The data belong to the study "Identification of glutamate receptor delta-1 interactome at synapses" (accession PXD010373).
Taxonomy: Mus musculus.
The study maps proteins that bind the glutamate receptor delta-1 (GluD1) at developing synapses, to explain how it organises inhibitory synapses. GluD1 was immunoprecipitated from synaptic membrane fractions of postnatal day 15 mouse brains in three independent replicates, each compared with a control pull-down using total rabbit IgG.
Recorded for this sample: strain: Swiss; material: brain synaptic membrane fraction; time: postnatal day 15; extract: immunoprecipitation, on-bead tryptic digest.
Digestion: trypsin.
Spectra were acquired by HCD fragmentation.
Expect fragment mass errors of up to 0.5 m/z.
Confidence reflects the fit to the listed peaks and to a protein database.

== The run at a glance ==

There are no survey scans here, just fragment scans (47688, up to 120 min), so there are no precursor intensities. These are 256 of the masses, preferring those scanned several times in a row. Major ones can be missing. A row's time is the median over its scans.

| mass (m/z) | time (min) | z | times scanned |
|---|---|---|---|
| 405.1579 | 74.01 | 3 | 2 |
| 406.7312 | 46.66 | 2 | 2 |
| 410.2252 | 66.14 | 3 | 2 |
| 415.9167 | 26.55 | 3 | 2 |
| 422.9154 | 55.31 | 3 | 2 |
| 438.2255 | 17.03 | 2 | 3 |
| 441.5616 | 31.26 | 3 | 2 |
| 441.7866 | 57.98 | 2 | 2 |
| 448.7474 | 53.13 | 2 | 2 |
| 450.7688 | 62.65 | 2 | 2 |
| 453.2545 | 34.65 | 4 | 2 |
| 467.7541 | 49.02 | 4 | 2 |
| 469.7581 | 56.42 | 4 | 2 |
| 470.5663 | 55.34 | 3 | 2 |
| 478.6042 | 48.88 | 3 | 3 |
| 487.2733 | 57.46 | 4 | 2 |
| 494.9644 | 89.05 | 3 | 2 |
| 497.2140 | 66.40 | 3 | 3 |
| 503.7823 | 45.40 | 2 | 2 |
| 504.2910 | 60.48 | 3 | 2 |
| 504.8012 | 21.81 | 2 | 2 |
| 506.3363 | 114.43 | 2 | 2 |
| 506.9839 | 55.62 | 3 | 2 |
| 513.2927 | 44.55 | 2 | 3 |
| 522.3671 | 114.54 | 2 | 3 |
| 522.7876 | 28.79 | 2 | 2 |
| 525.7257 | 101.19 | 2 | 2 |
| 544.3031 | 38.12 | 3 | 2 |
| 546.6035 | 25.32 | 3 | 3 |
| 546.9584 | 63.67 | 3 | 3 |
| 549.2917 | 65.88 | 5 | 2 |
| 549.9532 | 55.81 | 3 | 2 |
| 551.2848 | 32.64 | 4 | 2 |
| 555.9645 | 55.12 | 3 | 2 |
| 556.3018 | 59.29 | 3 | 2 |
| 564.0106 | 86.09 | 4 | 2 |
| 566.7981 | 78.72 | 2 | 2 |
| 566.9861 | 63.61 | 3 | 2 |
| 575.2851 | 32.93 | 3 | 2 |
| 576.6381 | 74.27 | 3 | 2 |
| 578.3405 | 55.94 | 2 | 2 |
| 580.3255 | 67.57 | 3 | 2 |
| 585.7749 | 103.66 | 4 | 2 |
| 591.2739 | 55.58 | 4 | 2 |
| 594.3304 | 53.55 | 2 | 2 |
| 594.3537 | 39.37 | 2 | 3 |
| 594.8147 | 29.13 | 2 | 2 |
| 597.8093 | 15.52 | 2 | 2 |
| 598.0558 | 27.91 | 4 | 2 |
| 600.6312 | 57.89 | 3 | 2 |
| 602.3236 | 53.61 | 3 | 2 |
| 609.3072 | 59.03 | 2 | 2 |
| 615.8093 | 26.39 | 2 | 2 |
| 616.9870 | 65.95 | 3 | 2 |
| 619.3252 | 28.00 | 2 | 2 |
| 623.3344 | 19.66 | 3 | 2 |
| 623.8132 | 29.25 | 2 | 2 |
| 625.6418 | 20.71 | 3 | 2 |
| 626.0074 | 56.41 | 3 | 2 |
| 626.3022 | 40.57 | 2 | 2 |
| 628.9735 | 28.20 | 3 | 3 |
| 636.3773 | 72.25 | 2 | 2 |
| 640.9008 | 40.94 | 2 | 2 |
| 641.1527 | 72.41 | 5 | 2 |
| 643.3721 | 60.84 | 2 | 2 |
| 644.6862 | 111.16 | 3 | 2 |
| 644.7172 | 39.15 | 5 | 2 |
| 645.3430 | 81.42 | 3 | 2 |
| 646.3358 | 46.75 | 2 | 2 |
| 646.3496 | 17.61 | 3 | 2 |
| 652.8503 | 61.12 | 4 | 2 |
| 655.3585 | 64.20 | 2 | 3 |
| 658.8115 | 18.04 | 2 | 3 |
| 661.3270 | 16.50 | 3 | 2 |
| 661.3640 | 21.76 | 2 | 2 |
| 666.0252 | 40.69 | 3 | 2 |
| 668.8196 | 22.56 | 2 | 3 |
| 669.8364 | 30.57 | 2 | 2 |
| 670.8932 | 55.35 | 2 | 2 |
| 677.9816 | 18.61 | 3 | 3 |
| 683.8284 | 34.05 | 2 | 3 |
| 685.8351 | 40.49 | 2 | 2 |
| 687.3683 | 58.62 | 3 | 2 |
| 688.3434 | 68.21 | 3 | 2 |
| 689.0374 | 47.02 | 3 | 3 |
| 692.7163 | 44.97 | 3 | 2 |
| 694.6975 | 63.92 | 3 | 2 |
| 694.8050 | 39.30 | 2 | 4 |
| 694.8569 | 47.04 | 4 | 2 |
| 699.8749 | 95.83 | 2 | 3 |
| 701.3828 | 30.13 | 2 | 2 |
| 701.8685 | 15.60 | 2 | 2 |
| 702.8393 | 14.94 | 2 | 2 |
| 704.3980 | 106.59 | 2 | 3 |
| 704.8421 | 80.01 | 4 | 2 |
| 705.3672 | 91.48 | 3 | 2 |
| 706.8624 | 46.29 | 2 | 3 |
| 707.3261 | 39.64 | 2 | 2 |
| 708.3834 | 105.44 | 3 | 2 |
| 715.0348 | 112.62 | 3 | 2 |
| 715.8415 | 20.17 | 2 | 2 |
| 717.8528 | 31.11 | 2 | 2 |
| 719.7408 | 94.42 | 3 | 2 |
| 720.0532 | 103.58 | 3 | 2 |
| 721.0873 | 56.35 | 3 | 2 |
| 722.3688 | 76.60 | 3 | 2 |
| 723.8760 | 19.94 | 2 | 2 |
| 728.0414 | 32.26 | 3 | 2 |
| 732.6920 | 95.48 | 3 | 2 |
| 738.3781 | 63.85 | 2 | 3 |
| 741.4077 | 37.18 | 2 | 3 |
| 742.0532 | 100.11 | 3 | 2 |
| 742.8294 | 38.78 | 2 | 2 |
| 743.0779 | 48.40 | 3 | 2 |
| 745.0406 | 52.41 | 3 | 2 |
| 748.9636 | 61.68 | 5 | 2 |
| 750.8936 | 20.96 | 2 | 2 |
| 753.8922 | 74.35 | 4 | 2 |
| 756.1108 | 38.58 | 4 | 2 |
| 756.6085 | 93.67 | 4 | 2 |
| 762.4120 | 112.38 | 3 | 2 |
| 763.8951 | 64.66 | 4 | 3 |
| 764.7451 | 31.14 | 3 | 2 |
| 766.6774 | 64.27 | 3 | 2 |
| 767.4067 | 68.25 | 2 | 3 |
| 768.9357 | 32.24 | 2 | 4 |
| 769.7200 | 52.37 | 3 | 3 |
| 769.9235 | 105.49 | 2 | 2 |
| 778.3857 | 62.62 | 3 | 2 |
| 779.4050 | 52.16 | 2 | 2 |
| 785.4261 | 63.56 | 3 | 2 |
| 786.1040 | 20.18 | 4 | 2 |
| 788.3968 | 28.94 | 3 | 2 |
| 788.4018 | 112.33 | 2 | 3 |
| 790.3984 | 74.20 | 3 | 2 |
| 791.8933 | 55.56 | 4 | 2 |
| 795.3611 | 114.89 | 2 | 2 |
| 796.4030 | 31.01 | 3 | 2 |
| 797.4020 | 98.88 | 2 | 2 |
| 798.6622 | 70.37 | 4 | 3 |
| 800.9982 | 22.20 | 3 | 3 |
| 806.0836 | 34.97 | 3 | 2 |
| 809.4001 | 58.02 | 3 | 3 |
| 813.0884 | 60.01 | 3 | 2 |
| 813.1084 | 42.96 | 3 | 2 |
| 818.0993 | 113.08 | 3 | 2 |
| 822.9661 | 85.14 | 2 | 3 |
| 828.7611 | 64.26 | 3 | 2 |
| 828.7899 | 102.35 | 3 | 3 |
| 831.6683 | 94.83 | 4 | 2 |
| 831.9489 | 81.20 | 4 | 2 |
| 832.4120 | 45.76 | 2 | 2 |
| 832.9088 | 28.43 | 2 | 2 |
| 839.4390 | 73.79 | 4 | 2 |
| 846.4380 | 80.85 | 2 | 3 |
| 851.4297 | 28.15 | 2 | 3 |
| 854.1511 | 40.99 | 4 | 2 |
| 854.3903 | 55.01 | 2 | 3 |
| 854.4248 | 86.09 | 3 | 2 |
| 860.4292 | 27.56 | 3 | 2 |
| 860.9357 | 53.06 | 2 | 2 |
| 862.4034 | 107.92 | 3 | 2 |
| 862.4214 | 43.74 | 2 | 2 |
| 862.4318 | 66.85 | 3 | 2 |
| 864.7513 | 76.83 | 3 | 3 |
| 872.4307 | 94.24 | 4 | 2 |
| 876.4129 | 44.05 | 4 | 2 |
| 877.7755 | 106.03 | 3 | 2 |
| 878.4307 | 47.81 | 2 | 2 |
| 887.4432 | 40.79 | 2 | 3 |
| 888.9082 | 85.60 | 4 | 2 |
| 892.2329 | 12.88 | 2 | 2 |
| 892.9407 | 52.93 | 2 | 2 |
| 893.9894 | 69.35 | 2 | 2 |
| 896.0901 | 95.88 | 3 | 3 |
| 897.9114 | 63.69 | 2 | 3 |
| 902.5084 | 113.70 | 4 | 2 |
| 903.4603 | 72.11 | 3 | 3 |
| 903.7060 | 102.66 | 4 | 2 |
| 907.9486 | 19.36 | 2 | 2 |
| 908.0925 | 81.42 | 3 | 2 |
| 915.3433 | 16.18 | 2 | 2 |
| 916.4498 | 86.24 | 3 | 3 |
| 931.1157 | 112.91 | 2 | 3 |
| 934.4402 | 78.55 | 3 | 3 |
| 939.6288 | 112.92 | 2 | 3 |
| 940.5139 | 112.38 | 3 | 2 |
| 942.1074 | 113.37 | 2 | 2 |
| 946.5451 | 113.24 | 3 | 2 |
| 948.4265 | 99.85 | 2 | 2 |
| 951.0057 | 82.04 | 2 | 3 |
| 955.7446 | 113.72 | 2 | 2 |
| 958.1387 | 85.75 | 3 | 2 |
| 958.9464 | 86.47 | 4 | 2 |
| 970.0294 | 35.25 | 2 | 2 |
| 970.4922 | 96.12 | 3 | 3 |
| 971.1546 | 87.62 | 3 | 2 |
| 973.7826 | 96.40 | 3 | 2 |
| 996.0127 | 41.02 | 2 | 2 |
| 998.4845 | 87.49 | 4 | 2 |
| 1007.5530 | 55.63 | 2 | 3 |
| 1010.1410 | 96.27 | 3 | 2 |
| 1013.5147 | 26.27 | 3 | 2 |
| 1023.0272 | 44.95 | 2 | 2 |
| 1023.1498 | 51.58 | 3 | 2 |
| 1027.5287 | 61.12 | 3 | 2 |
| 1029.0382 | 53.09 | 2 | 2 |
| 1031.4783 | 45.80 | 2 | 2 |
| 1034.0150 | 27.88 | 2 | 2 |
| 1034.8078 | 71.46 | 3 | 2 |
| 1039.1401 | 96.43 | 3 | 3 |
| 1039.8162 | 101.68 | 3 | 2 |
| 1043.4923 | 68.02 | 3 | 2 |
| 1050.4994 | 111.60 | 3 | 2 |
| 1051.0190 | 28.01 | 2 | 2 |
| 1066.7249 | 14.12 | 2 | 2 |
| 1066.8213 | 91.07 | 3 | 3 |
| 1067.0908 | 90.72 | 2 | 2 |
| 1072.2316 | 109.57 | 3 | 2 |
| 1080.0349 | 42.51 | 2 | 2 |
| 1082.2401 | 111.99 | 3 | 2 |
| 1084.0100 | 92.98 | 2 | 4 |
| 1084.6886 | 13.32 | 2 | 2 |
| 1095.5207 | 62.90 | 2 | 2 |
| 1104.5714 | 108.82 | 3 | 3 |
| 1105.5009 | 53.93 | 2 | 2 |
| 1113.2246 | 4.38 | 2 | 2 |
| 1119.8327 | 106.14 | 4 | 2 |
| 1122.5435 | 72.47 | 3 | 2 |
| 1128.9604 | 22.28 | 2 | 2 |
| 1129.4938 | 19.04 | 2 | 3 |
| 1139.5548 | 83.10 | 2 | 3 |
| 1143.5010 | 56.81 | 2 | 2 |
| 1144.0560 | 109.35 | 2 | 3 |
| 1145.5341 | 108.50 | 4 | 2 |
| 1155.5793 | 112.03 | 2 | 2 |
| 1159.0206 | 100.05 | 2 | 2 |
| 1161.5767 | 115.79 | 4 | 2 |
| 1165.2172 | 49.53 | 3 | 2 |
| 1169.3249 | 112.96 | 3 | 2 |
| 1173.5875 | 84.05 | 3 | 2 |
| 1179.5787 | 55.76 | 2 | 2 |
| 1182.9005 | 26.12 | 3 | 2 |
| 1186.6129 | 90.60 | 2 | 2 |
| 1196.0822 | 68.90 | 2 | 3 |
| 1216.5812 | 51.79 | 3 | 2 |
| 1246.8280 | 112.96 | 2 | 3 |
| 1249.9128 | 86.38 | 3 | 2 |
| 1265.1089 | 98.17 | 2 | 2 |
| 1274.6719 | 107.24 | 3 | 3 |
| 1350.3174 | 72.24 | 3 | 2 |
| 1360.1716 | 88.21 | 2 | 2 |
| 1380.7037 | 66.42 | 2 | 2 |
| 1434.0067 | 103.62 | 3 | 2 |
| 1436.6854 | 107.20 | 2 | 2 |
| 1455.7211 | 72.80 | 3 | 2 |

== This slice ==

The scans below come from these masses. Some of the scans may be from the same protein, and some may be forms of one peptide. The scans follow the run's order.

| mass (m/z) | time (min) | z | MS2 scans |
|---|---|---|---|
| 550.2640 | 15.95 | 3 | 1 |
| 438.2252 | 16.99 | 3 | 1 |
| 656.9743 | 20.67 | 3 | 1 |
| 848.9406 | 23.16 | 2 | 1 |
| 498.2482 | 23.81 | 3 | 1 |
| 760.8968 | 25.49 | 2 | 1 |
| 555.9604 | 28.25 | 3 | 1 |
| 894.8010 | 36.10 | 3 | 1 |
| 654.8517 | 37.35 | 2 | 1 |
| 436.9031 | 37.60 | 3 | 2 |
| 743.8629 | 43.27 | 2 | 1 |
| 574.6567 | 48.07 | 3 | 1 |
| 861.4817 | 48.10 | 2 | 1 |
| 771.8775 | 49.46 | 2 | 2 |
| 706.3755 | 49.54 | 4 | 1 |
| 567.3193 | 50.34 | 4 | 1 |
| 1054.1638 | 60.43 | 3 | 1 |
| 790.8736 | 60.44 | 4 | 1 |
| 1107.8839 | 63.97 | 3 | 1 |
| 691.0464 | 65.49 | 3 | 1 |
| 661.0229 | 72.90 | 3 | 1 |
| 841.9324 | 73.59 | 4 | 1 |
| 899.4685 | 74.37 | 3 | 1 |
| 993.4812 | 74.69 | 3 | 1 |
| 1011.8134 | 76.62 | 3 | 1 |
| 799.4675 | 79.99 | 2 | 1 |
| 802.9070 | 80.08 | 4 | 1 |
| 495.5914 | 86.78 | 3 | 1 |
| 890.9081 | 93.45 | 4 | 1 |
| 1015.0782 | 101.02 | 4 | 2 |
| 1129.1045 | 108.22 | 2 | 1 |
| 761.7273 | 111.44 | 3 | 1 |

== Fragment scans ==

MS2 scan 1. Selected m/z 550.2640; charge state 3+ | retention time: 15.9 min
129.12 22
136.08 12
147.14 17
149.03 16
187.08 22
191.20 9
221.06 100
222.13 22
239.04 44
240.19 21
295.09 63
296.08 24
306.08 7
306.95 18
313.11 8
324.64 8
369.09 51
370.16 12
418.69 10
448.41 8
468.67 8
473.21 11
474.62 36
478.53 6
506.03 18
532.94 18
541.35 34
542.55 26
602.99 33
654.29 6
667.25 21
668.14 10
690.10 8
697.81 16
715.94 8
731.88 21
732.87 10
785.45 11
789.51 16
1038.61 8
Explained peaks:
- y11(2+), 602.99
- b2, 187.08
- y1-18, 129.12
- y12(2+), 667.25
- y13(2+), 731.88
- y1, 147.14
- y14(2+), 789.51
Peptide call: ADEETSSVGREQVNK 90%
From: 5-azacytidine-induced protein 2 (Azi2, Q9QYP6)

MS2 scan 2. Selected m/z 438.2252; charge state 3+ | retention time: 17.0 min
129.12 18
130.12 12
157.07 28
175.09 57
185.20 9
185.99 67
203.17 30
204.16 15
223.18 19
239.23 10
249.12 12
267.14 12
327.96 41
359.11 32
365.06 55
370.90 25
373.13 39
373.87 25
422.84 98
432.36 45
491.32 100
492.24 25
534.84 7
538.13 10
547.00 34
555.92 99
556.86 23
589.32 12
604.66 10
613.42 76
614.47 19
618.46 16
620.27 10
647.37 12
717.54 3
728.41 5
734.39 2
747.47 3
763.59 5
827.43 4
Explained peaks:
- y8(2+), 491.32
- y9(2+), 555.92
- y7(2+), 422.84
- y10(2+), 613.42
- y1, 175.09
- parent-18(3+), 432.36
- y8(3+), 327.96
- y6(2+), 373.13
- y3, 359.11
- b2, 203.17
- y1-18, 157.07
- y9(3+), 370.90
- y5, 589.32
- y6-17, 728.41
- y7-17, 827.43
Peptide call: SDEHVRTELAR 99%
From: Rho-related GTP-binding protein RhoB (Rhob, P62746)

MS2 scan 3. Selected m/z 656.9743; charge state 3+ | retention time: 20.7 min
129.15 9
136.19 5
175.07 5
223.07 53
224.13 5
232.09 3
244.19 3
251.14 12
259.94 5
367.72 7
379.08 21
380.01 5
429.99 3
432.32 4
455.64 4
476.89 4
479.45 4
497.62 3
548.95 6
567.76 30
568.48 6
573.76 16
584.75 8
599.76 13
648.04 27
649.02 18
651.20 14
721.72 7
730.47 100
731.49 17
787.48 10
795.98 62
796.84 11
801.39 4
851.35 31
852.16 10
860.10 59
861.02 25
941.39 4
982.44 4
Explained peaks:
- y12(2+), 730.47
- y13(2+), 795.98
- y14(2+), 860.10
- a2, 223.07
- y14-18(2+) or y14-17(2+), 851.35
- y14-18(3+), 567.76
- b3, 379.08
- y14(3+), 573.76
- parent-18(3+), 651.20
- b2, 251.14
- y1-18, 129.15
- y6(2+), 367.72
- b3 isotope, 380.01
- y4(2+), 259.94
- Imm-Y, 136.19
- y15(2+), 941.39
Peptide call: SYQMPVRDEESESQRK 90%
From: Protein phosphatase 1 regulatory subunit 12C (Ppp1r12c, Q3UMT1)

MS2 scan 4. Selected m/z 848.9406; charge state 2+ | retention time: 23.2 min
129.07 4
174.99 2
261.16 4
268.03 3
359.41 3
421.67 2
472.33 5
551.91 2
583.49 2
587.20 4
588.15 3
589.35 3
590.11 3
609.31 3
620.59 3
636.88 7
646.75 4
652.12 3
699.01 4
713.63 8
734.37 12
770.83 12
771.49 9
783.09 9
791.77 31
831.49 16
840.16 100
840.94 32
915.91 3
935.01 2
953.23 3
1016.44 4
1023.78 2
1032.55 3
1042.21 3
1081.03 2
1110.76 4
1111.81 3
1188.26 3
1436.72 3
Relative to scan 2, the neutral mass is about 384.21 Da heavier. Shared peaks include that scan's y1, y3 and y5. Moved by the same mass: scan 2's b2 to 587.20 (b5 here).
Explained peaks:
- parent-18(2+), 840.16
- y13(2+), 791.77
- b4, 472.33
- b5, 587.20
- y9, 1110.76
- y3, 359.41
- y5, 589.35
- y9 isotope, 1111.81
- y1, 174.99
Peptide call: DLRSDEHVRTELAR 90%
From: Rho-related GTP-binding protein RhoB (Rhob, P62746)

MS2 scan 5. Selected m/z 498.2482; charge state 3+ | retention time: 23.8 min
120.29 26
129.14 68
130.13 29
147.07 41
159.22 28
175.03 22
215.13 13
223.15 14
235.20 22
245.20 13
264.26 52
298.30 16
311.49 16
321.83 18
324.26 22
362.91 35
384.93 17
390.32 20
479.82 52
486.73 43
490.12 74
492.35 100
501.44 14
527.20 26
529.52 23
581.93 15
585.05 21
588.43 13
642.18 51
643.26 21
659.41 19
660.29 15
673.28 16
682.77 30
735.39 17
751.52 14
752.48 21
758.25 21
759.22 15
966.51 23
Explained peaks:
- parent-18(3+), 492.35
- y4(2+), 264.26
- y5, 642.18
- y11(2+), 682.77
- Imm-F, 120.29
- y4, 527.20
- b8, 966.51
- y1, 175.03
- y5 isotope, 643.26
- b6, 752.48
- y3, 390.32
- y5(2+), 321.83
Peptide call: EGVRYFVDHNTR 99%
From: NEDD4-like E3 ubiquitin-protein ligase WWP1 (Wwp1, Q8BZZ3) (or a close relative)

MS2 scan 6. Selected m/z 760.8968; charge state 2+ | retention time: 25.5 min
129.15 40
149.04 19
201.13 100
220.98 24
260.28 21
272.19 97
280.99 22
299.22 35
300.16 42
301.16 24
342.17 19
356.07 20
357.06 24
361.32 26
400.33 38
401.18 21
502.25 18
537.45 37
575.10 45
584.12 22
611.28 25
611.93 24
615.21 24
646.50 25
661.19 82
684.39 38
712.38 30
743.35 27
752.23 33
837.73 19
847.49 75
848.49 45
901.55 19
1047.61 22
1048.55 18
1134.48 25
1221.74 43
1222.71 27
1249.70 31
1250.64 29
Explained peaks:
- b2, 201.13
- y2 or a3, 272.19
- y11(2+), 661.19
- y6, 847.49
- y6 isotope, 848.49
- y10, 1221.74
- b3, 300.16
- y5, 684.39
- y3, 400.33
- y4, 537.45
- parent-18(2+), 752.23
- b11, 1249.70
- b11 isotope, 1250.64
- y10 isotope, 1222.71
- y10(2+), 611.28
- y8, 1047.61
- y8 isotope, 1048.55
Peptide call: AEVSSSIYFHKPR 99%
From: G-protein coupled receptor 37-like 1 (Gpr37l1, Q99JG2)

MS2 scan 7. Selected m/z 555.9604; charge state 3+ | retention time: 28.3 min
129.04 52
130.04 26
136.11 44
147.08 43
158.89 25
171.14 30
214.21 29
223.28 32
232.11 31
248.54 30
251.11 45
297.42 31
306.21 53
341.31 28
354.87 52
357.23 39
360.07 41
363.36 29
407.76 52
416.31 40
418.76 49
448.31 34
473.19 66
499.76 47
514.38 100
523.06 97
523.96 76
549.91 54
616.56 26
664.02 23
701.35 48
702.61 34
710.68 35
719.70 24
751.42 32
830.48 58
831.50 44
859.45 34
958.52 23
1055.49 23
Explained peaks:
- b5, 514.38
- y4, 473.19
- y7, 830.48
- parent-18(3+), 549.91
- b6(2+), 306.21
- b7(2+), 354.87
- b8(2+), 418.76
- y6, 701.35
- y3, 360.07
- y2, 232.11
- y2-18, 214.21
- y13(2+), 719.70
- y8, 958.52
- y9, 1055.49
Peptide call: ARQTGPPQEDILQGR 99%
From: 5-azacytidine-induced protein 2 (Azi2, Q9QYP6)

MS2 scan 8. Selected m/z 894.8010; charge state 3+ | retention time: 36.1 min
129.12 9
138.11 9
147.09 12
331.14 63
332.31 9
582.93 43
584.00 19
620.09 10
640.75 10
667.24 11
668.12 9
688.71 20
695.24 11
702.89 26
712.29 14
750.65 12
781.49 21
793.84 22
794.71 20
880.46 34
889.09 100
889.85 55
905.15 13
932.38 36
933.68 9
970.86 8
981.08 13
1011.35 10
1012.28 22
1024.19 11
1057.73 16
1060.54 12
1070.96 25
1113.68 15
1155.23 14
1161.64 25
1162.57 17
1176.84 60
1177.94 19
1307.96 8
Explained peaks:
- parent-18(3+), 889.09
- a3, 331.14
- b8, 880.46
- y13(2+), 793.84
- y5-17, 712.29
- y12(2+), 750.65
- b12(2+), 640.75
- y16(2+), 970.86
Peptide call: QVMGLITHTDSPYIRALGFMYIR 90%
From: Pre-mRNA-splicing factor 38B (Prpf38b, Q80SY5)

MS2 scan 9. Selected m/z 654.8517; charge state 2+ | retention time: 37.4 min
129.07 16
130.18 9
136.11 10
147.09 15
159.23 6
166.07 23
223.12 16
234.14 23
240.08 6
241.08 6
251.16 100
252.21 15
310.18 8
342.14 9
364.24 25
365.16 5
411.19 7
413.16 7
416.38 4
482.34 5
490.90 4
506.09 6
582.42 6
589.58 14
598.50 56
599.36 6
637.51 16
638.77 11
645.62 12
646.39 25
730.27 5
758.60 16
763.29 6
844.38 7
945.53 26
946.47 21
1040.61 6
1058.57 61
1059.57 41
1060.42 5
Explained peaks:
- b2, 251.16
- y9, 1058.57
- y10(2+), 598.50
- y9 isotope, 1059.57
- y8, 945.53
- b3, 364.24
- b2-17, 234.14
- a2, 223.12
- y1-18, 129.07
- y1, 147.09
- parent-18(2+), 645.62
- Imm-Y, 136.11
- y2, 310.18
- y3, 411.19
- y7, 844.38
- y9-18, 1040.61
- b3 isotope, 365.16
- y6, 730.27
- y4, 482.34
Peptide call: LHLTNFTATYK 99%
From: 5-azacytidine-induced protein 2 (Azi2, Q9QYP6)

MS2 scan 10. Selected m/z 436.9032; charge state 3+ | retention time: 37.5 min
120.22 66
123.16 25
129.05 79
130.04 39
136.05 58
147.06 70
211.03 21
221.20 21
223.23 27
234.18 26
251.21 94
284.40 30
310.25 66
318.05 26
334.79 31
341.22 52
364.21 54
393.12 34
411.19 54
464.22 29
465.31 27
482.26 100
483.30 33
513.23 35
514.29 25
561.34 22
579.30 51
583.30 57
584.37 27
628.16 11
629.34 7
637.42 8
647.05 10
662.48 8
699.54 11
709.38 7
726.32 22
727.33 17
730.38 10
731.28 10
Same neutral mass as scan 9, in a different charge state and at about the same time. The peaks in common include that scan's b2, b3, y1, y2, y3, y4 and y6.
Explained peaks:
- y4, 482.26
- b2, 251.21
- y1-18, 129.05
- y1, 147.06
- Imm-F, 120.22
- y2, 310.25
- Imm-Y, 136.05
- y5, 583.30
- b3, 364.21
- y3, 411.19
- b5, 579.30
- y4 isotope, 483.30
- y4-18 or y8-18(2+), 464.22
- a2, 223.23
- y5 isotope, 584.37
- b6, 726.32
- b5-18, 561.34
- y6, 730.38
- b6-17, 709.38
Peptide call: LHLTNFTATYK 99%
From: 5-azacytidine-induced protein 2 (Azi2, Q9QYP6)

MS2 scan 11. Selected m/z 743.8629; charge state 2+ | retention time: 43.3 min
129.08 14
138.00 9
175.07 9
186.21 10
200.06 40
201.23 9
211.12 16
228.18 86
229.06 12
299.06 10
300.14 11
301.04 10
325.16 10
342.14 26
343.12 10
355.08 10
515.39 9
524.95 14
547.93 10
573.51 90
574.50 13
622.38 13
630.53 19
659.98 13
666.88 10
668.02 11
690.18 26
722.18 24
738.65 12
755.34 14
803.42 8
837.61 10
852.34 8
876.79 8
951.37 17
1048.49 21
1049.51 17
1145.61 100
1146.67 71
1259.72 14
Explained peaks:
- y10, 1145.61
- y10(2+), 573.51
- b2, 228.18
- y10 isotope, 1146.67
- a2, 200.06
- y5, 690.18
- b3, 342.14
- y9, 1048.49
- y11(2+), 630.53
- y9 isotope, 1049.51
- y8, 951.37
- b2-17, 211.12
- y9(2+), 524.95
- y1-18, 129.08
- y11, 1259.72
- b3-17, 325.16
Peptide call: NLNPPSSSWEVEK 90%
From: 5-azacytidine-induced protein 2 (Azi2, Q9QYP6)

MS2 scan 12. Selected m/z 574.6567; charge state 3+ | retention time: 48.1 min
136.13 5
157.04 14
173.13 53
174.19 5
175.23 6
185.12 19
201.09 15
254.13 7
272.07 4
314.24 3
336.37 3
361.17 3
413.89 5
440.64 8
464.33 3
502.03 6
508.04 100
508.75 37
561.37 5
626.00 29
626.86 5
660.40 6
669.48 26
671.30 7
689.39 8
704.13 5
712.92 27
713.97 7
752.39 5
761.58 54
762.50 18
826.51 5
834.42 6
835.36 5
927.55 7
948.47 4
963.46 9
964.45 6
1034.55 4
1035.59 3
Explained peaks:
- y14(3+), 508.04
- y14(2+), 761.58
- a2, 173.13
- y11(2+), 626.00
- y13(2+), 712.92
- y12(2+), 669.48
- b2, 201.09
- y1-18, 157.04
- y12-18(3+) or b9-17(2+), 440.64
- y6, 689.39
- y6-18, 671.30
- y8, 927.55
- y12-18(2+), 660.40
- y1, 175.23
- y14-18(2+), 752.39
- y7(2+), 413.89
- y7, 826.51
- y5, 561.37
- y3, 361.17
- y8(2+), 464.33
Peptide call: SLPSSPLLTHQSISVR 99%
From: Tetratricopeptide repeat, ankyrin repeat and coiled-coil containing 2 (Tanc2, A0A140LJD2)

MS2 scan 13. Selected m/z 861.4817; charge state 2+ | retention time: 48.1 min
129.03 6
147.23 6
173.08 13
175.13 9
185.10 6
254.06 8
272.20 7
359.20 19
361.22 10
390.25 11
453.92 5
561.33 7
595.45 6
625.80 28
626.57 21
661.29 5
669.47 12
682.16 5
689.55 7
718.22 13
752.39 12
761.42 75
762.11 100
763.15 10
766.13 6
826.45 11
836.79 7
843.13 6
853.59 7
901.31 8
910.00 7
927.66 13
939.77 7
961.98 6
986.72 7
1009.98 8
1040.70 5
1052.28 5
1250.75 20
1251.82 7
Same neutral mass as scan 12, in a different charge state and at about the same time. Recurring here: scan 12's y3, y5, y6, y7, y8, y11(2+), y12(2+) and y14(2+).
Explained peaks:
- y14(2+), 761.42
- y11(2+), 625.80
- y11, 1250.75
- y8, 927.66
- a2, 173.08
- y12(2+), 669.47
- y14-18(2+), 752.39
- y7, 826.45
- y3, 361.22
- y1, 175.13
- y6, 689.55
- y5, 561.33
- y11 isotope, 1251.82
- y9, 1040.70
Peptide call: SLPSSPLLTHQSISVR 99%
From: Tetratricopeptide repeat, ankyrin repeat and coiled-coil containing 2 (Tanc2, A0A140LJD2)

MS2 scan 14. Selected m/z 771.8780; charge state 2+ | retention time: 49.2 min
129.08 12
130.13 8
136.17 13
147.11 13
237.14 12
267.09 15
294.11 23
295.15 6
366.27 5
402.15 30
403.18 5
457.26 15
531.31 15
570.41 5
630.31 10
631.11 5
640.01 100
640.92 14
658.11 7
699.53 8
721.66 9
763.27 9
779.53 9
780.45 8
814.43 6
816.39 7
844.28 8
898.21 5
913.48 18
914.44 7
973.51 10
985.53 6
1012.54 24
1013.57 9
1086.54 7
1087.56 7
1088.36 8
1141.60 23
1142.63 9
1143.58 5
Explained peaks:
- y10(2+), 640.01
- b3, 402.15
- y8, 1012.54
- y9, 1141.60
- y2, 294.11
- y7, 913.48
- y3, 457.26
- b4, 531.31
- y1, 147.11
- Imm-Y, 136.17
- y1-18, 129.08
- a2, 237.14
- b8, 973.51
- b5, 630.31
- y9 isotope, 1142.63
- y8 isotope, 1013.57
- y11(2+), 721.66
- b7, 844.28
- y5, 699.53
- a7, 816.39
- b9, 1086.54
- y7 isotope, 914.44
- y6, 814.43
- y4, 570.41
- b5 isotope, 631.11
- b3 isotope, 403.18
Peptide call: TYHEVVDEIYFK 99%
From: Pre-mRNA-splicing factor 38B (Prpf38b, Q80SY5)

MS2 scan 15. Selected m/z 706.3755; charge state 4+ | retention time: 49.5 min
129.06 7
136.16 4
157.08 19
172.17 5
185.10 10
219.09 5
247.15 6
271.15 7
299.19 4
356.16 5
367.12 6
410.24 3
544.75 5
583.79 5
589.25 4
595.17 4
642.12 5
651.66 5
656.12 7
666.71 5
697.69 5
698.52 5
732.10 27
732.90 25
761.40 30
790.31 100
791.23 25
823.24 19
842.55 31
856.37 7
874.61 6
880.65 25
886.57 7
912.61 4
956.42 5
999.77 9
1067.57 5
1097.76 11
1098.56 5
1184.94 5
Explained peaks:
- y22(3+), 790.31
- y24(3+), 842.55
- y21(3+), 761.40
- y20(3+), 732.10
- a2 or y1-18, 157.08
- y23(3+), 823.24
- y20(2+), 1097.76
- b2, 185.10
- y18(2+), 999.77
- a3, 271.15
- y6(2+), 367.12
- y22(2+), 1184.94
- y9(2+), 544.75
- b4, 356.16
- b3, 299.19
Peptide call: ALNGVSSPVSSNPKSPVLPEEAPFSRR 90%
From: Protein phosphatase 1 regulatory subunit 12C (Ppp1r12c, Q3UMT1)

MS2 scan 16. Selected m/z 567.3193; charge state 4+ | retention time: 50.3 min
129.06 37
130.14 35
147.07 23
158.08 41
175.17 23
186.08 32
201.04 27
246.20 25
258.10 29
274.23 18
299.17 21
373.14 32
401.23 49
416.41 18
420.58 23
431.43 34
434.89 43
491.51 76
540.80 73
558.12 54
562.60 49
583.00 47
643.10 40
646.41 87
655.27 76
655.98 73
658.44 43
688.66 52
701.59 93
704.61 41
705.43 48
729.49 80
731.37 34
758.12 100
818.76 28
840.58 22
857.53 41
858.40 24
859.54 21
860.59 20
Explained peaks:
- y6, 729.49
- b11(2+) or b17(3+), 655.27
- b8(2+), 491.51
- b9(2+), 540.80
- parent-18(4+), 562.60
- y5, 658.44
- b7(2+), 434.89
- y7, 857.53
- y11(2+), 643.10
- a1 or y1-18, 129.06
- b6, 731.37
- a2, 258.10
- y7 isotope, 858.40
- y1, 147.07
- y7-17 or a7, 840.58
- y3, 416.41
Peptide call: REMSNLHLVTQVQAELLRK at M+1 99%
From: 5-azacytidine-induced protein 2 (Azi2, Q9QYP6)

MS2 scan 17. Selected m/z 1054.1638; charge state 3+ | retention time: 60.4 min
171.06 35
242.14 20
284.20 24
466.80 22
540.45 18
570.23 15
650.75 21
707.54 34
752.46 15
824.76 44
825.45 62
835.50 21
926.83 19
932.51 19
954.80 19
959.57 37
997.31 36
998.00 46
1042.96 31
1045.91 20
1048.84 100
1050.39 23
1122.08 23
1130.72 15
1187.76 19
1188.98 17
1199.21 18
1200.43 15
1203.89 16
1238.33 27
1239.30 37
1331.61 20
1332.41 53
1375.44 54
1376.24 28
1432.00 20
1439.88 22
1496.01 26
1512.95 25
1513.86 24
Explained peaks:
- y24(2+), 1375.44
- y15(2+), 824.76
- b2, 171.06
- b12(2+), 707.54
- y26(2+), 1496.01
- b13, 1512.95
- b3, 284.20
- b13 isotope, 1513.86
- y8(2+), 466.80
- b11(2+), 650.75
- y7, 835.50
- y8, 932.51
- y9(2+), 540.45
- y20(2+), 1130.72
Peptide call: AVLQSWTDNERLVPNDGADFPEHSSYGR 90%
From: 5-azacytidine-induced protein 2 (Azi2, Q9QYP6)

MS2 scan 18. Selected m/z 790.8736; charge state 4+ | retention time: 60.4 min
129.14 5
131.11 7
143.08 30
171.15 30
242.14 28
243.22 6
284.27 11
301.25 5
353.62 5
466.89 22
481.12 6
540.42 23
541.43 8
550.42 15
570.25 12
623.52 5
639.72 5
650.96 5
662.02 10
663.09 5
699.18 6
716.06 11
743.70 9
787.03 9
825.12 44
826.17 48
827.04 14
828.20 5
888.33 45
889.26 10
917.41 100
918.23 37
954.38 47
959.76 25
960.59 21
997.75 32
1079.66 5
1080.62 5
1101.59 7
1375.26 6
Same neutral mass as scan 17, at another charge and at about the same time. The peaks in common include that scan's b2, b3, b11(2+), y8(2+), y9(2+) and y15(2+).
Explained peaks:
- y24(3+), 917.41
- y22(3+), 826.17
- y23(3+), 888.33
- y15(2+), 825.12
- y26(3+), 997.75
- a2, 143.08
- b2, 171.15
- y25(3+), 959.76
- y9(2+), 540.42
- y8(2+), 466.89
- y15(3+), 550.42
- y19(3+), 716.06
- b3, 284.27
- y12(2+), 662.02
- b11(2+), 650.96
- y6(2+), 353.62
- y9, 1079.66
Peptide call: AVLQSWTDNERLVPNDGADFPEHSSYGR 90%
From: 5-azacytidine-induced protein 2 (Azi2, Q9QYP6)

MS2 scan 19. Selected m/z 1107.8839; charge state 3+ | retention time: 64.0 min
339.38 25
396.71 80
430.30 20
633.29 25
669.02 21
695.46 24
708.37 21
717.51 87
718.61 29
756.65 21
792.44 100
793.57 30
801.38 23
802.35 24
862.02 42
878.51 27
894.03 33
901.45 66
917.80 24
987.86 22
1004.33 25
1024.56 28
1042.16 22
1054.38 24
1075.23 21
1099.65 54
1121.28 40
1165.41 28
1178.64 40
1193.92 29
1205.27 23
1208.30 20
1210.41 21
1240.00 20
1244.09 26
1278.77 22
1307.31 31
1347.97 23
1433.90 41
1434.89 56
Explained peaks:
- y8, 792.44
- y15(2+), 717.51
- y8(2+), 396.71
- b9, 901.45
- b17-18(2+), 862.02
- y15, 1433.90
- y12, 1178.64
- y8 isotope, 793.57
- y13(2+), 633.29
- y7, 695.46
- y14(2+), 669.02
- y4, 430.30
Peptide call: KGTTPSDLTPDDSPLQSFPASPTSTPPPAPASR at M+1 90%
From: Junctophilin-3 (Jph3, Q9ET77)

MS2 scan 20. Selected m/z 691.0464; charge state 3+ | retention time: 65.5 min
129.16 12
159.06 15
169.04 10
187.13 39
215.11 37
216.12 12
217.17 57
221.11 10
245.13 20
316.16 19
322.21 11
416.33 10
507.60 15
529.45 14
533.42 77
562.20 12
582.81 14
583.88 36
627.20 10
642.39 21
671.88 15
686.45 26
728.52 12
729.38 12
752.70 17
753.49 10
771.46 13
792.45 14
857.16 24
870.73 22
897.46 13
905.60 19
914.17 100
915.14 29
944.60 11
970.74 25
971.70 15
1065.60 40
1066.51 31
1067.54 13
Explained peaks:
- y15(2+), 914.17
- a2, 217.17
- y16(2+), 970.74
- y14(2+), 857.16
- y7, 870.73
- y5, 642.39
- b2, 245.13
- y11(2+), 671.88
- y4, 529.45
- y13(2+), 792.45
- y6, 771.46
- b6, 729.38
- y12(2+), 728.52
- b8, 944.60
- y3, 416.33
Peptide call: MLNEQLQSKEVELLQLR 99%
From: 5-azacytidine-induced protein 2 (Azi2, Q9QYP6)

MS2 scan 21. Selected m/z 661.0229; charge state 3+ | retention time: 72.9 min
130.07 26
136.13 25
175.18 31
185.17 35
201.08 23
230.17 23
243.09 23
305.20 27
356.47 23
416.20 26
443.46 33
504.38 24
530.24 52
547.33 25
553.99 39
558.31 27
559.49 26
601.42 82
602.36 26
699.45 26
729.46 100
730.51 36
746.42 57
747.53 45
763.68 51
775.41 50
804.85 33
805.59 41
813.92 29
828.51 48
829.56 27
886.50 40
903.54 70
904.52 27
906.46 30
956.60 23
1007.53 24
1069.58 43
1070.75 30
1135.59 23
Explained peaks:
- y6, 729.46
- y5, 601.42
- y4, 530.24
- y7, 828.51
- y6 isotope, 730.51
- y1, 175.18
- b8-18, 906.46
- y7 isotope, 829.56
- b5-17, 558.31
- y5 isotope, 602.36
- a5, 547.33
- b9-18(2+), 504.38
- b9-18, 1007.53
- b2-18, 243.09
- y3(2+), 201.08
- y8, 956.60
- b10-18, 1135.59
Peptide call: EMSNLHLVTQVQAELLR 99%
From: 5-azacytidine-induced protein 2 (Azi2, Q9QYP6)

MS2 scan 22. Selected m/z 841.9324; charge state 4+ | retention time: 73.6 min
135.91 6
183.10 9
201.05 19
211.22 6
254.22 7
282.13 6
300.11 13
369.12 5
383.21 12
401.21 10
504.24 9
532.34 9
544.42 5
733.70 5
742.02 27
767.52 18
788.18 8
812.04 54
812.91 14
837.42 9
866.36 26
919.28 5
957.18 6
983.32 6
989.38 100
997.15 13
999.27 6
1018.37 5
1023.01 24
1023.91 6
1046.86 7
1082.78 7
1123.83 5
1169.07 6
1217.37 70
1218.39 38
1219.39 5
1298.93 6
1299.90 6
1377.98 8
Explained peaks:
- y22(2+), 1217.37
- y22(3+), 812.04
- y23(3+), 866.36
- b2, 201.05
- b3, 300.11
- b4-18, 383.21
- b4, 401.21
- b2-18, 183.10
- parent-18(4+), 837.42
- y25(2+), 1377.98
- y19(2+), 1082.78
- y21(2+), 1169.07
- y23(2+), 1298.93
- Imm-Y, 135.91
- b3-18, 282.13
- y4, 544.42
- y18(2+), 1018.37
Peptide call: EAVTPLSAYPGDESVASHFALVTAYEDIKKR 90%
From: 5-azacytidine-induced protein 2 (Azi2, Q9QYP6)

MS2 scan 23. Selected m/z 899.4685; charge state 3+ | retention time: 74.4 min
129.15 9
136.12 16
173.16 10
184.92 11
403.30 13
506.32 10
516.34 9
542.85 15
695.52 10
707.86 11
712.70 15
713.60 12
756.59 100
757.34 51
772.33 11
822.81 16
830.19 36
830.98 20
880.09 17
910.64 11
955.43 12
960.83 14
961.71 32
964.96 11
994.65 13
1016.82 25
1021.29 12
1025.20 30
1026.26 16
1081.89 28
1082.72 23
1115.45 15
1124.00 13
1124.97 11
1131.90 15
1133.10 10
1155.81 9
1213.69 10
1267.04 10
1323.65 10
Explained peaks:
- y15(2+), 756.59
- y16(2+), 830.19
- y19(2+), 1025.20
- y20(2+), 1081.89
- Imm-Y, 136.12
- y21(2+), 1131.90
- y18(2+) or b18(2+), 960.83
- y14(2+), 707.86
- a5, 506.32
- y24(2+), 1267.04
- b5-18, 516.34
Peptide call: YGTIVIQ[Deamidated]YVFPPGVQGAEHPNPGVR 30%; alternatively YGTIVIQYVFPPGVQGAEHPN[Deamidated]PGVR 15%; alternatively YGTIVIQYVFPPGVQ[Deamidated]GAEHPNPGVR 10%
From: Probable E3 ubiquitin-protein ligase DTX3 (Dtx3, Q80V91), if the peptide is right

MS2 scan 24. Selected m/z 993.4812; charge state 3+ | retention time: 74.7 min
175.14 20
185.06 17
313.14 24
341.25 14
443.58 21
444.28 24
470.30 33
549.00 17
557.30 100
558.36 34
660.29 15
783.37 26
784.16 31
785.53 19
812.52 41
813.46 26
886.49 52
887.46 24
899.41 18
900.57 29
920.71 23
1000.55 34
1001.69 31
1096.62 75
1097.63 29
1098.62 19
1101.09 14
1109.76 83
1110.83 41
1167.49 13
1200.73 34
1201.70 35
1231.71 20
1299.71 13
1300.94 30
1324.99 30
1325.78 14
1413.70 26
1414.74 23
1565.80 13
Explained peaks:
- y19(2+), 1109.76
- y9, 1096.62
- y7, 886.49
- y22(2+), 1324.99
- y9 isotope, 1097.63
- b12, 1413.70
- y13(2+), 783.37
- b3-18, 313.14
- y7 isotope, 887.46
- b12 isotope, 1414.74
- y1, 175.14
- y21(2+), 1231.71
- b2-18, 185.06
- y9(2+), 549.00
- y5, 660.29
- y20(2+), 1167.49
- y13, 1565.80
Peptide call: TTQWEDPRTQGLPNEEPLPEGWEIR 99%
From: NEDD4-like E3 ubiquitin-protein ligase WWP1 (Wwp1, Q8BZZ3)

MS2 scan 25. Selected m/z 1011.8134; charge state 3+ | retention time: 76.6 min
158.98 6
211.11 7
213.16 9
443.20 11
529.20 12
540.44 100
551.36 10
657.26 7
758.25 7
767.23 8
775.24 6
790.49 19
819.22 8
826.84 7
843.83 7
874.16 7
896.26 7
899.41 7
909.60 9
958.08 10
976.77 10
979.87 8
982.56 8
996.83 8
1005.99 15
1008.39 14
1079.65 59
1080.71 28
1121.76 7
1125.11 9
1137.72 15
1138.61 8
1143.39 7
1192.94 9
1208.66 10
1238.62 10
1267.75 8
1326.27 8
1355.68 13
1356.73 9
Explained peaks:
- y10(2+), 540.44
- y10, 1079.65
- y10 isotope, 1080.71
- b15(2+), 790.49
- b11, 1137.72
- parent-18(3+), 1005.99
- y12, 1355.68
- y5, 529.20
- y8(2+), 443.20
- y11, 1208.66
- b5, 551.36
- y12 isotope, 1356.73
- y9, 982.56
- b11 isotope, 1138.61
- y6, 657.26
Peptide call: SNLHVPGMDSVPDTEVFEPPEVQPGAER 90%
From: MKIAA1400 protein (Pcdh10, Q80TE2)

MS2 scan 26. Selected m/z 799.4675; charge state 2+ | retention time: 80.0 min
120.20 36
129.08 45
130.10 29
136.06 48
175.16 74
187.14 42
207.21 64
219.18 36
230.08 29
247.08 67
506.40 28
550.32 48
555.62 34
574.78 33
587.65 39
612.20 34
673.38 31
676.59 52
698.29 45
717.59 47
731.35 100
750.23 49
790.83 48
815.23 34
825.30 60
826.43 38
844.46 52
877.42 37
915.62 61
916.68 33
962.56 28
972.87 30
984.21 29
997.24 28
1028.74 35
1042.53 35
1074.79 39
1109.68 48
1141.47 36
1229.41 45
Explained peaks:
- y7, 731.35
- y1, 175.16
- y9, 915.62
- y8, 844.46
- parent-18(2+), 790.83
- y11, 1141.47
- y10, 1028.74
- y9 isotope, 916.68
Peptide call: LSQQLLALGADVTLR 90%
From: CAP-Gly domain-containing linker protein 3 (Clip3, B9EHT4)

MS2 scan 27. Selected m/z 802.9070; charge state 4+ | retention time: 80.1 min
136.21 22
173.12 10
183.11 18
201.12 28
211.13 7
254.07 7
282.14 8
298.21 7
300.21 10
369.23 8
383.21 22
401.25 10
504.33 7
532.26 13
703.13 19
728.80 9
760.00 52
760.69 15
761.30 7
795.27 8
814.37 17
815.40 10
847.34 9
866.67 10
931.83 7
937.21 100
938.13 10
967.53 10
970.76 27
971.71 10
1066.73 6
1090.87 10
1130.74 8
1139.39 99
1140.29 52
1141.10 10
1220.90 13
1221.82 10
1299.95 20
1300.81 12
Compared with scan 22, this peptide measures about 156.10 Da lighter. Recurring here: that scan's b2, b3 and b4. Shifted by that mass, divided by the ion's charge: scan 22's y21(2+) to 1090.87 (y20(2+) here), y22(2+) to 1139.39 (y21(2+) here), y22(3+) to 760.00 (y21(3+) here), y23(2+) to 1220.90 (y22(2+) here), y23(3+) to 814.37 (y22(3+) here).
Explained peaks:
- y26(3+), 937.21
- y21(2+), 1139.39
- y21(3+), 760.00
- b2, 201.12
- Imm-Y, 136.21
- b4-18, 383.21
- y24(2+), 1299.95
- b2-18, 183.11
- y22(3+), 814.37
- y22(2+), 1220.90
- a2, 173.12
- y7 or y24(3+), 866.67
- b3, 300.21
- b4, 401.25
- y8, 967.53
- y20(2+), 1090.87
- y15(2+), 847.34
- b3-18, 282.14
- y6, 795.27
- y9, 1066.73
Peptide call: EAVTPLSAYPGDESVASHFALVTAYEDIKK 90%
From: 5-azacytidine-induced protein 2 (Azi2, Q9QYP6)

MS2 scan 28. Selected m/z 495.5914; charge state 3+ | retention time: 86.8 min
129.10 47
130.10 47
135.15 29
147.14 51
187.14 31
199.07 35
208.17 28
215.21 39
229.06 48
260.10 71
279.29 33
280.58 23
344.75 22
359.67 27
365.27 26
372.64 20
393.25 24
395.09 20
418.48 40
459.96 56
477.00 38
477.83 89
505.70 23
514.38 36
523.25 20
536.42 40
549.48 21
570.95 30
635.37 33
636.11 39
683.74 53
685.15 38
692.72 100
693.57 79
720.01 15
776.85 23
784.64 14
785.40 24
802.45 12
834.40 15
Explained peaks: nothing assigned
Peptide call: not identified

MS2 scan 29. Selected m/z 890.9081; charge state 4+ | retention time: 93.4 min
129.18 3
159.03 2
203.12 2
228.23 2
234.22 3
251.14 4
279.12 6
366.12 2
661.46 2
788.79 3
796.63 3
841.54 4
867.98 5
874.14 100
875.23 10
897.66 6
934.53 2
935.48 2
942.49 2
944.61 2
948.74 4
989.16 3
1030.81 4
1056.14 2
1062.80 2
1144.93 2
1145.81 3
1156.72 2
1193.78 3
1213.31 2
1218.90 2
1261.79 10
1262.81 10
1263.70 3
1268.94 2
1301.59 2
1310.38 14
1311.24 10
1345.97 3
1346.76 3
Explained peaks:
- y15(2+), 874.14
- y23(2+), 1310.38
- y22(2+), 1261.79
- y24(3+), 897.66
- b2, 279.12
- a2, 251.14
- y22(3+), 841.54
- y2, 234.22
- y24(2+), 1345.97
- y1-18, 129.18
- b8, 942.49
- Imm-W, 159.03
Peptide call: FMVQSMFAPPDTSDMEAVWKEAKPEDLMDSK 90%
From: Vesicle-associated membrane protein-associated protein B (Vapb, Q9QY76)

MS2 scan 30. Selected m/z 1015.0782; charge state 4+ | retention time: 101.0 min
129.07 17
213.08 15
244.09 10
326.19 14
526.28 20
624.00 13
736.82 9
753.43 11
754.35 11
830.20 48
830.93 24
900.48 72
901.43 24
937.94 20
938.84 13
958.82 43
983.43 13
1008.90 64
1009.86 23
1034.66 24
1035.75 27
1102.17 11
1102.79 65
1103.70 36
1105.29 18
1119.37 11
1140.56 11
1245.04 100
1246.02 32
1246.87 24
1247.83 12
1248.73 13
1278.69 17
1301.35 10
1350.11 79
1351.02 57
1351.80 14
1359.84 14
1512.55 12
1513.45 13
Explained peaks:
- y22(2+), 1245.04
- y24(2+), 1350.11
- y24(3+), 900.48
- y27(3+), 1008.90
- y22(3+), 830.20
- y18(2+), 1035.75
- b10, 1034.66
- y25(3+), 937.94
- y1-18, 129.07
- b13, 1359.84
- b12(2+), 624.00
- y27(2+), 1512.55
- b7, 753.43
- b31(3+), 1119.37
- y2, 244.09
- y23(2+), 1301.35
- y19(3+), 736.82
Peptide call: KVPTDVLPALPDIPLPAIHANYRPLPSLELIPSFQPK 90%
From: Elongin-A (Eloa, Q8CB77)

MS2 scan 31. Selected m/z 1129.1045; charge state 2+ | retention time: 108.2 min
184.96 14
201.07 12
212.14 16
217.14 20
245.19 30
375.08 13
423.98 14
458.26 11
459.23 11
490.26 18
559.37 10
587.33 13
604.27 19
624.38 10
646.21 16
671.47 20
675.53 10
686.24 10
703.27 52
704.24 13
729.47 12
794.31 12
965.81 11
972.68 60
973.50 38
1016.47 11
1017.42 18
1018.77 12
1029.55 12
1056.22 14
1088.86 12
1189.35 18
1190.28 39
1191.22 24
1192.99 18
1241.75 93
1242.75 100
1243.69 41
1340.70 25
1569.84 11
Explained peaks:
- y12, 1241.75
- y18(2+), 972.68
- y13, 1340.70
- y7, 729.47
- b2, 201.07
- b9, 1016.47
- y4, 458.26
- y15, 1569.84
Peptide call: VTLPNYDNVPGNLMLSALGLR 90%
From: CAP-Gly domain-containing linker protein 3 (Clip3, B9EHT4)

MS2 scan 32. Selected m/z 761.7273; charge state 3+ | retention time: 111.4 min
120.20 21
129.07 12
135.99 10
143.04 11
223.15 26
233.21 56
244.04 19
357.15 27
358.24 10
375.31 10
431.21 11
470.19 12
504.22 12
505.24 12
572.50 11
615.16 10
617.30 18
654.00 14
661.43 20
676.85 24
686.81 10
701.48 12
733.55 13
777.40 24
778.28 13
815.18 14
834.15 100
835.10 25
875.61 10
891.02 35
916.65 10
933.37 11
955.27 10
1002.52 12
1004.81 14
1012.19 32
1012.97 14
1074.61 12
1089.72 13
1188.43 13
Explained peaks:
- y14(2+), 834.15
- a2, 233.21
- y17(2+), 1012.19
- b3-18, 357.15
- y13(2+), 777.40
- y11(2+), 676.85
- Imm-F, 120.20
- y5, 661.43
- b5, 617.30
- y9, 1089.72
- b4, 504.22
- y8, 1002.52
- b3, 375.31
- y16(2+), 955.27
Peptide call: FLNEIISDFDSLLDNPKFR 99%
From: Adenylate cyclase type 3 (Adcy3, Q8VHH7)

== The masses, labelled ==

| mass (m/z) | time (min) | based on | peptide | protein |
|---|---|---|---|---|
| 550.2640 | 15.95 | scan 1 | ADEETSSVGREQVNK | Azi2 |
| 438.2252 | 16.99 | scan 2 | SDEHVRTELAR | Rhob |
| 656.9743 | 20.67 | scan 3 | SYQMPVRDEESESQRK | Ppp1r12c |
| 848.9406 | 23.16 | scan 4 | DLRSDEHVRTELAR | Rhob |
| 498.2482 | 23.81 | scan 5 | EGVRYFVDHNTR | Wwp1 (or a close relative) |
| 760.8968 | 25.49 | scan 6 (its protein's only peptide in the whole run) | AEVSSSIYFHKPR | Gpr37l1 (rests on one peptide) |
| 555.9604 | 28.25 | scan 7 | ARQTGPPQEDILQGR | Azi2 |
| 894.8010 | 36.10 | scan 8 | QVMGLITHTDSPYIRALGFMYIR | Prpf38b |
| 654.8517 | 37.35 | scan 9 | LHLTNFTATYK | Azi2 |
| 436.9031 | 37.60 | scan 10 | LHLTNFTATYK | Azi2 |
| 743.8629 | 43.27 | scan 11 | NLNPPSSSWEVEK | Azi2 |
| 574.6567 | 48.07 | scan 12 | SLPSSPLLTHQSISVR | Tanc2 |
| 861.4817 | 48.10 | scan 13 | SLPSSPLLTHQSISVR | Tanc2 |
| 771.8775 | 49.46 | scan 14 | TYHEVVDEIYFK | Prpf38b |
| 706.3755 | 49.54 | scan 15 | ALNGVSSPVSSNPKSPVLPEEAPFSRR | Ppp1r12c |
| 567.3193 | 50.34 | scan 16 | REMSNLHLVTQVQAELLRK at M+1 | Azi2 |
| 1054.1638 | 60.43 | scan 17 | AVLQSWTDNERLVPNDGADFPEHSSYGR | Azi2 |
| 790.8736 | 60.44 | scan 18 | AVLQSWTDNERLVPNDGADFPEHSSYGR | Azi2 |
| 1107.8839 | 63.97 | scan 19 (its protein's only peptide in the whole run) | KGTTPSDLTPDDSPLQSFPASPTSTPPPAPASR at M+1 | Jph3 (rests on one peptide) |
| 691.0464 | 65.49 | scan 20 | MLNEQLQSKEVELLQLR | Azi2 |
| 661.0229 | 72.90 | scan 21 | EMSNLHLVTQVQAELLR | Azi2 |
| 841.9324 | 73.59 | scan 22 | EAVTPLSAYPGDESVASHFALVTAYEDIKKR | Azi2 |
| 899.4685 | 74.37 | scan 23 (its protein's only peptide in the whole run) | YGTIVIQ[Deamidated]YVFPPGVQGAEHPNPGVR (only a guess) | Dtx3, if the peptide is right (rests on one peptide) |
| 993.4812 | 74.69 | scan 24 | TTQWEDPRTQGLPNEEPLPEGWEIR | Wwp1 |
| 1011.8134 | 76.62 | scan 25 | SNLHVPGMDSVPDTEVFEPPEVQPGAER | Pcdh10 |
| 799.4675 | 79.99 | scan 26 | LSQQLLALGADVTLR | Clip3 |
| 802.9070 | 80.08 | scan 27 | EAVTPLSAYPGDESVASHFALVTAYEDIKK | Azi2 |
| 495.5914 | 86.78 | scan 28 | unknown | - |
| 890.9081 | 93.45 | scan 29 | FMVQSMFAPPDTSDMEAVWKEAKPEDLMDSK | Vapb |
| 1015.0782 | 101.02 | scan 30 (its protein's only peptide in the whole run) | KVPTDVLPALPDIPLPAIHANYRPLPSLELIPSFQPK | Eloa (rests on one peptide) |
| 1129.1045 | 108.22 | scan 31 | VTLPNYDNVPGNLMLSALGLR | Clip3 |
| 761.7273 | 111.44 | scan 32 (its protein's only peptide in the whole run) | FLNEIISDFDSLLDNPKFR | Adcy3 (rests on one peptide) |

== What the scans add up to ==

- Scans 1, 7, 9, 10, 11, 16, 17, 18, 20, 21, 22 and 27: 10 peptides of 5-azacytidine-induced protein 2 (Azi2, Q9QYP6). These scans cover residues 21-51, 78-92, 124-140, 151-163, 194-208, 241-259, 286-296 and 327-354 of its 405 residues.
- Scans 2 and 4: 2 peptides of Rho-related GTP-binding protein RhoB (Rhob, P62746). These scans cover residues 120-133 of its 196 residues.
- Scans 3 and 15: 2 peptides of Protein phosphatase 1 regulatory subunit 12C (Ppp1r12c, Q3UMT1). These scans cover residues 397-423 and 532-547 of its 782 residues.
- Scans 5 and 24: 2 peptides of NEDD4-like E3 ubiquitin-protein ligase WWP1 (Wwp1, Q8BZZ3). These scans cover residues 477-501 and 505-516 of its 918 residues. 1 of the peptides could also come from a close relative.
- Scans 8 and 14: 2 peptides of Pre-mRNA-splicing factor 38B (Prpf38b, Q80SY5). These scans cover residues 82-93 and 145-167 of its 542 residues.
- Scans 26 and 31: 2 peptides of CAP-Gly domain-containing linker protein 3 (Clip3, B9EHT4). These scans cover residues 142-156 and 275-295 of its 547 residues.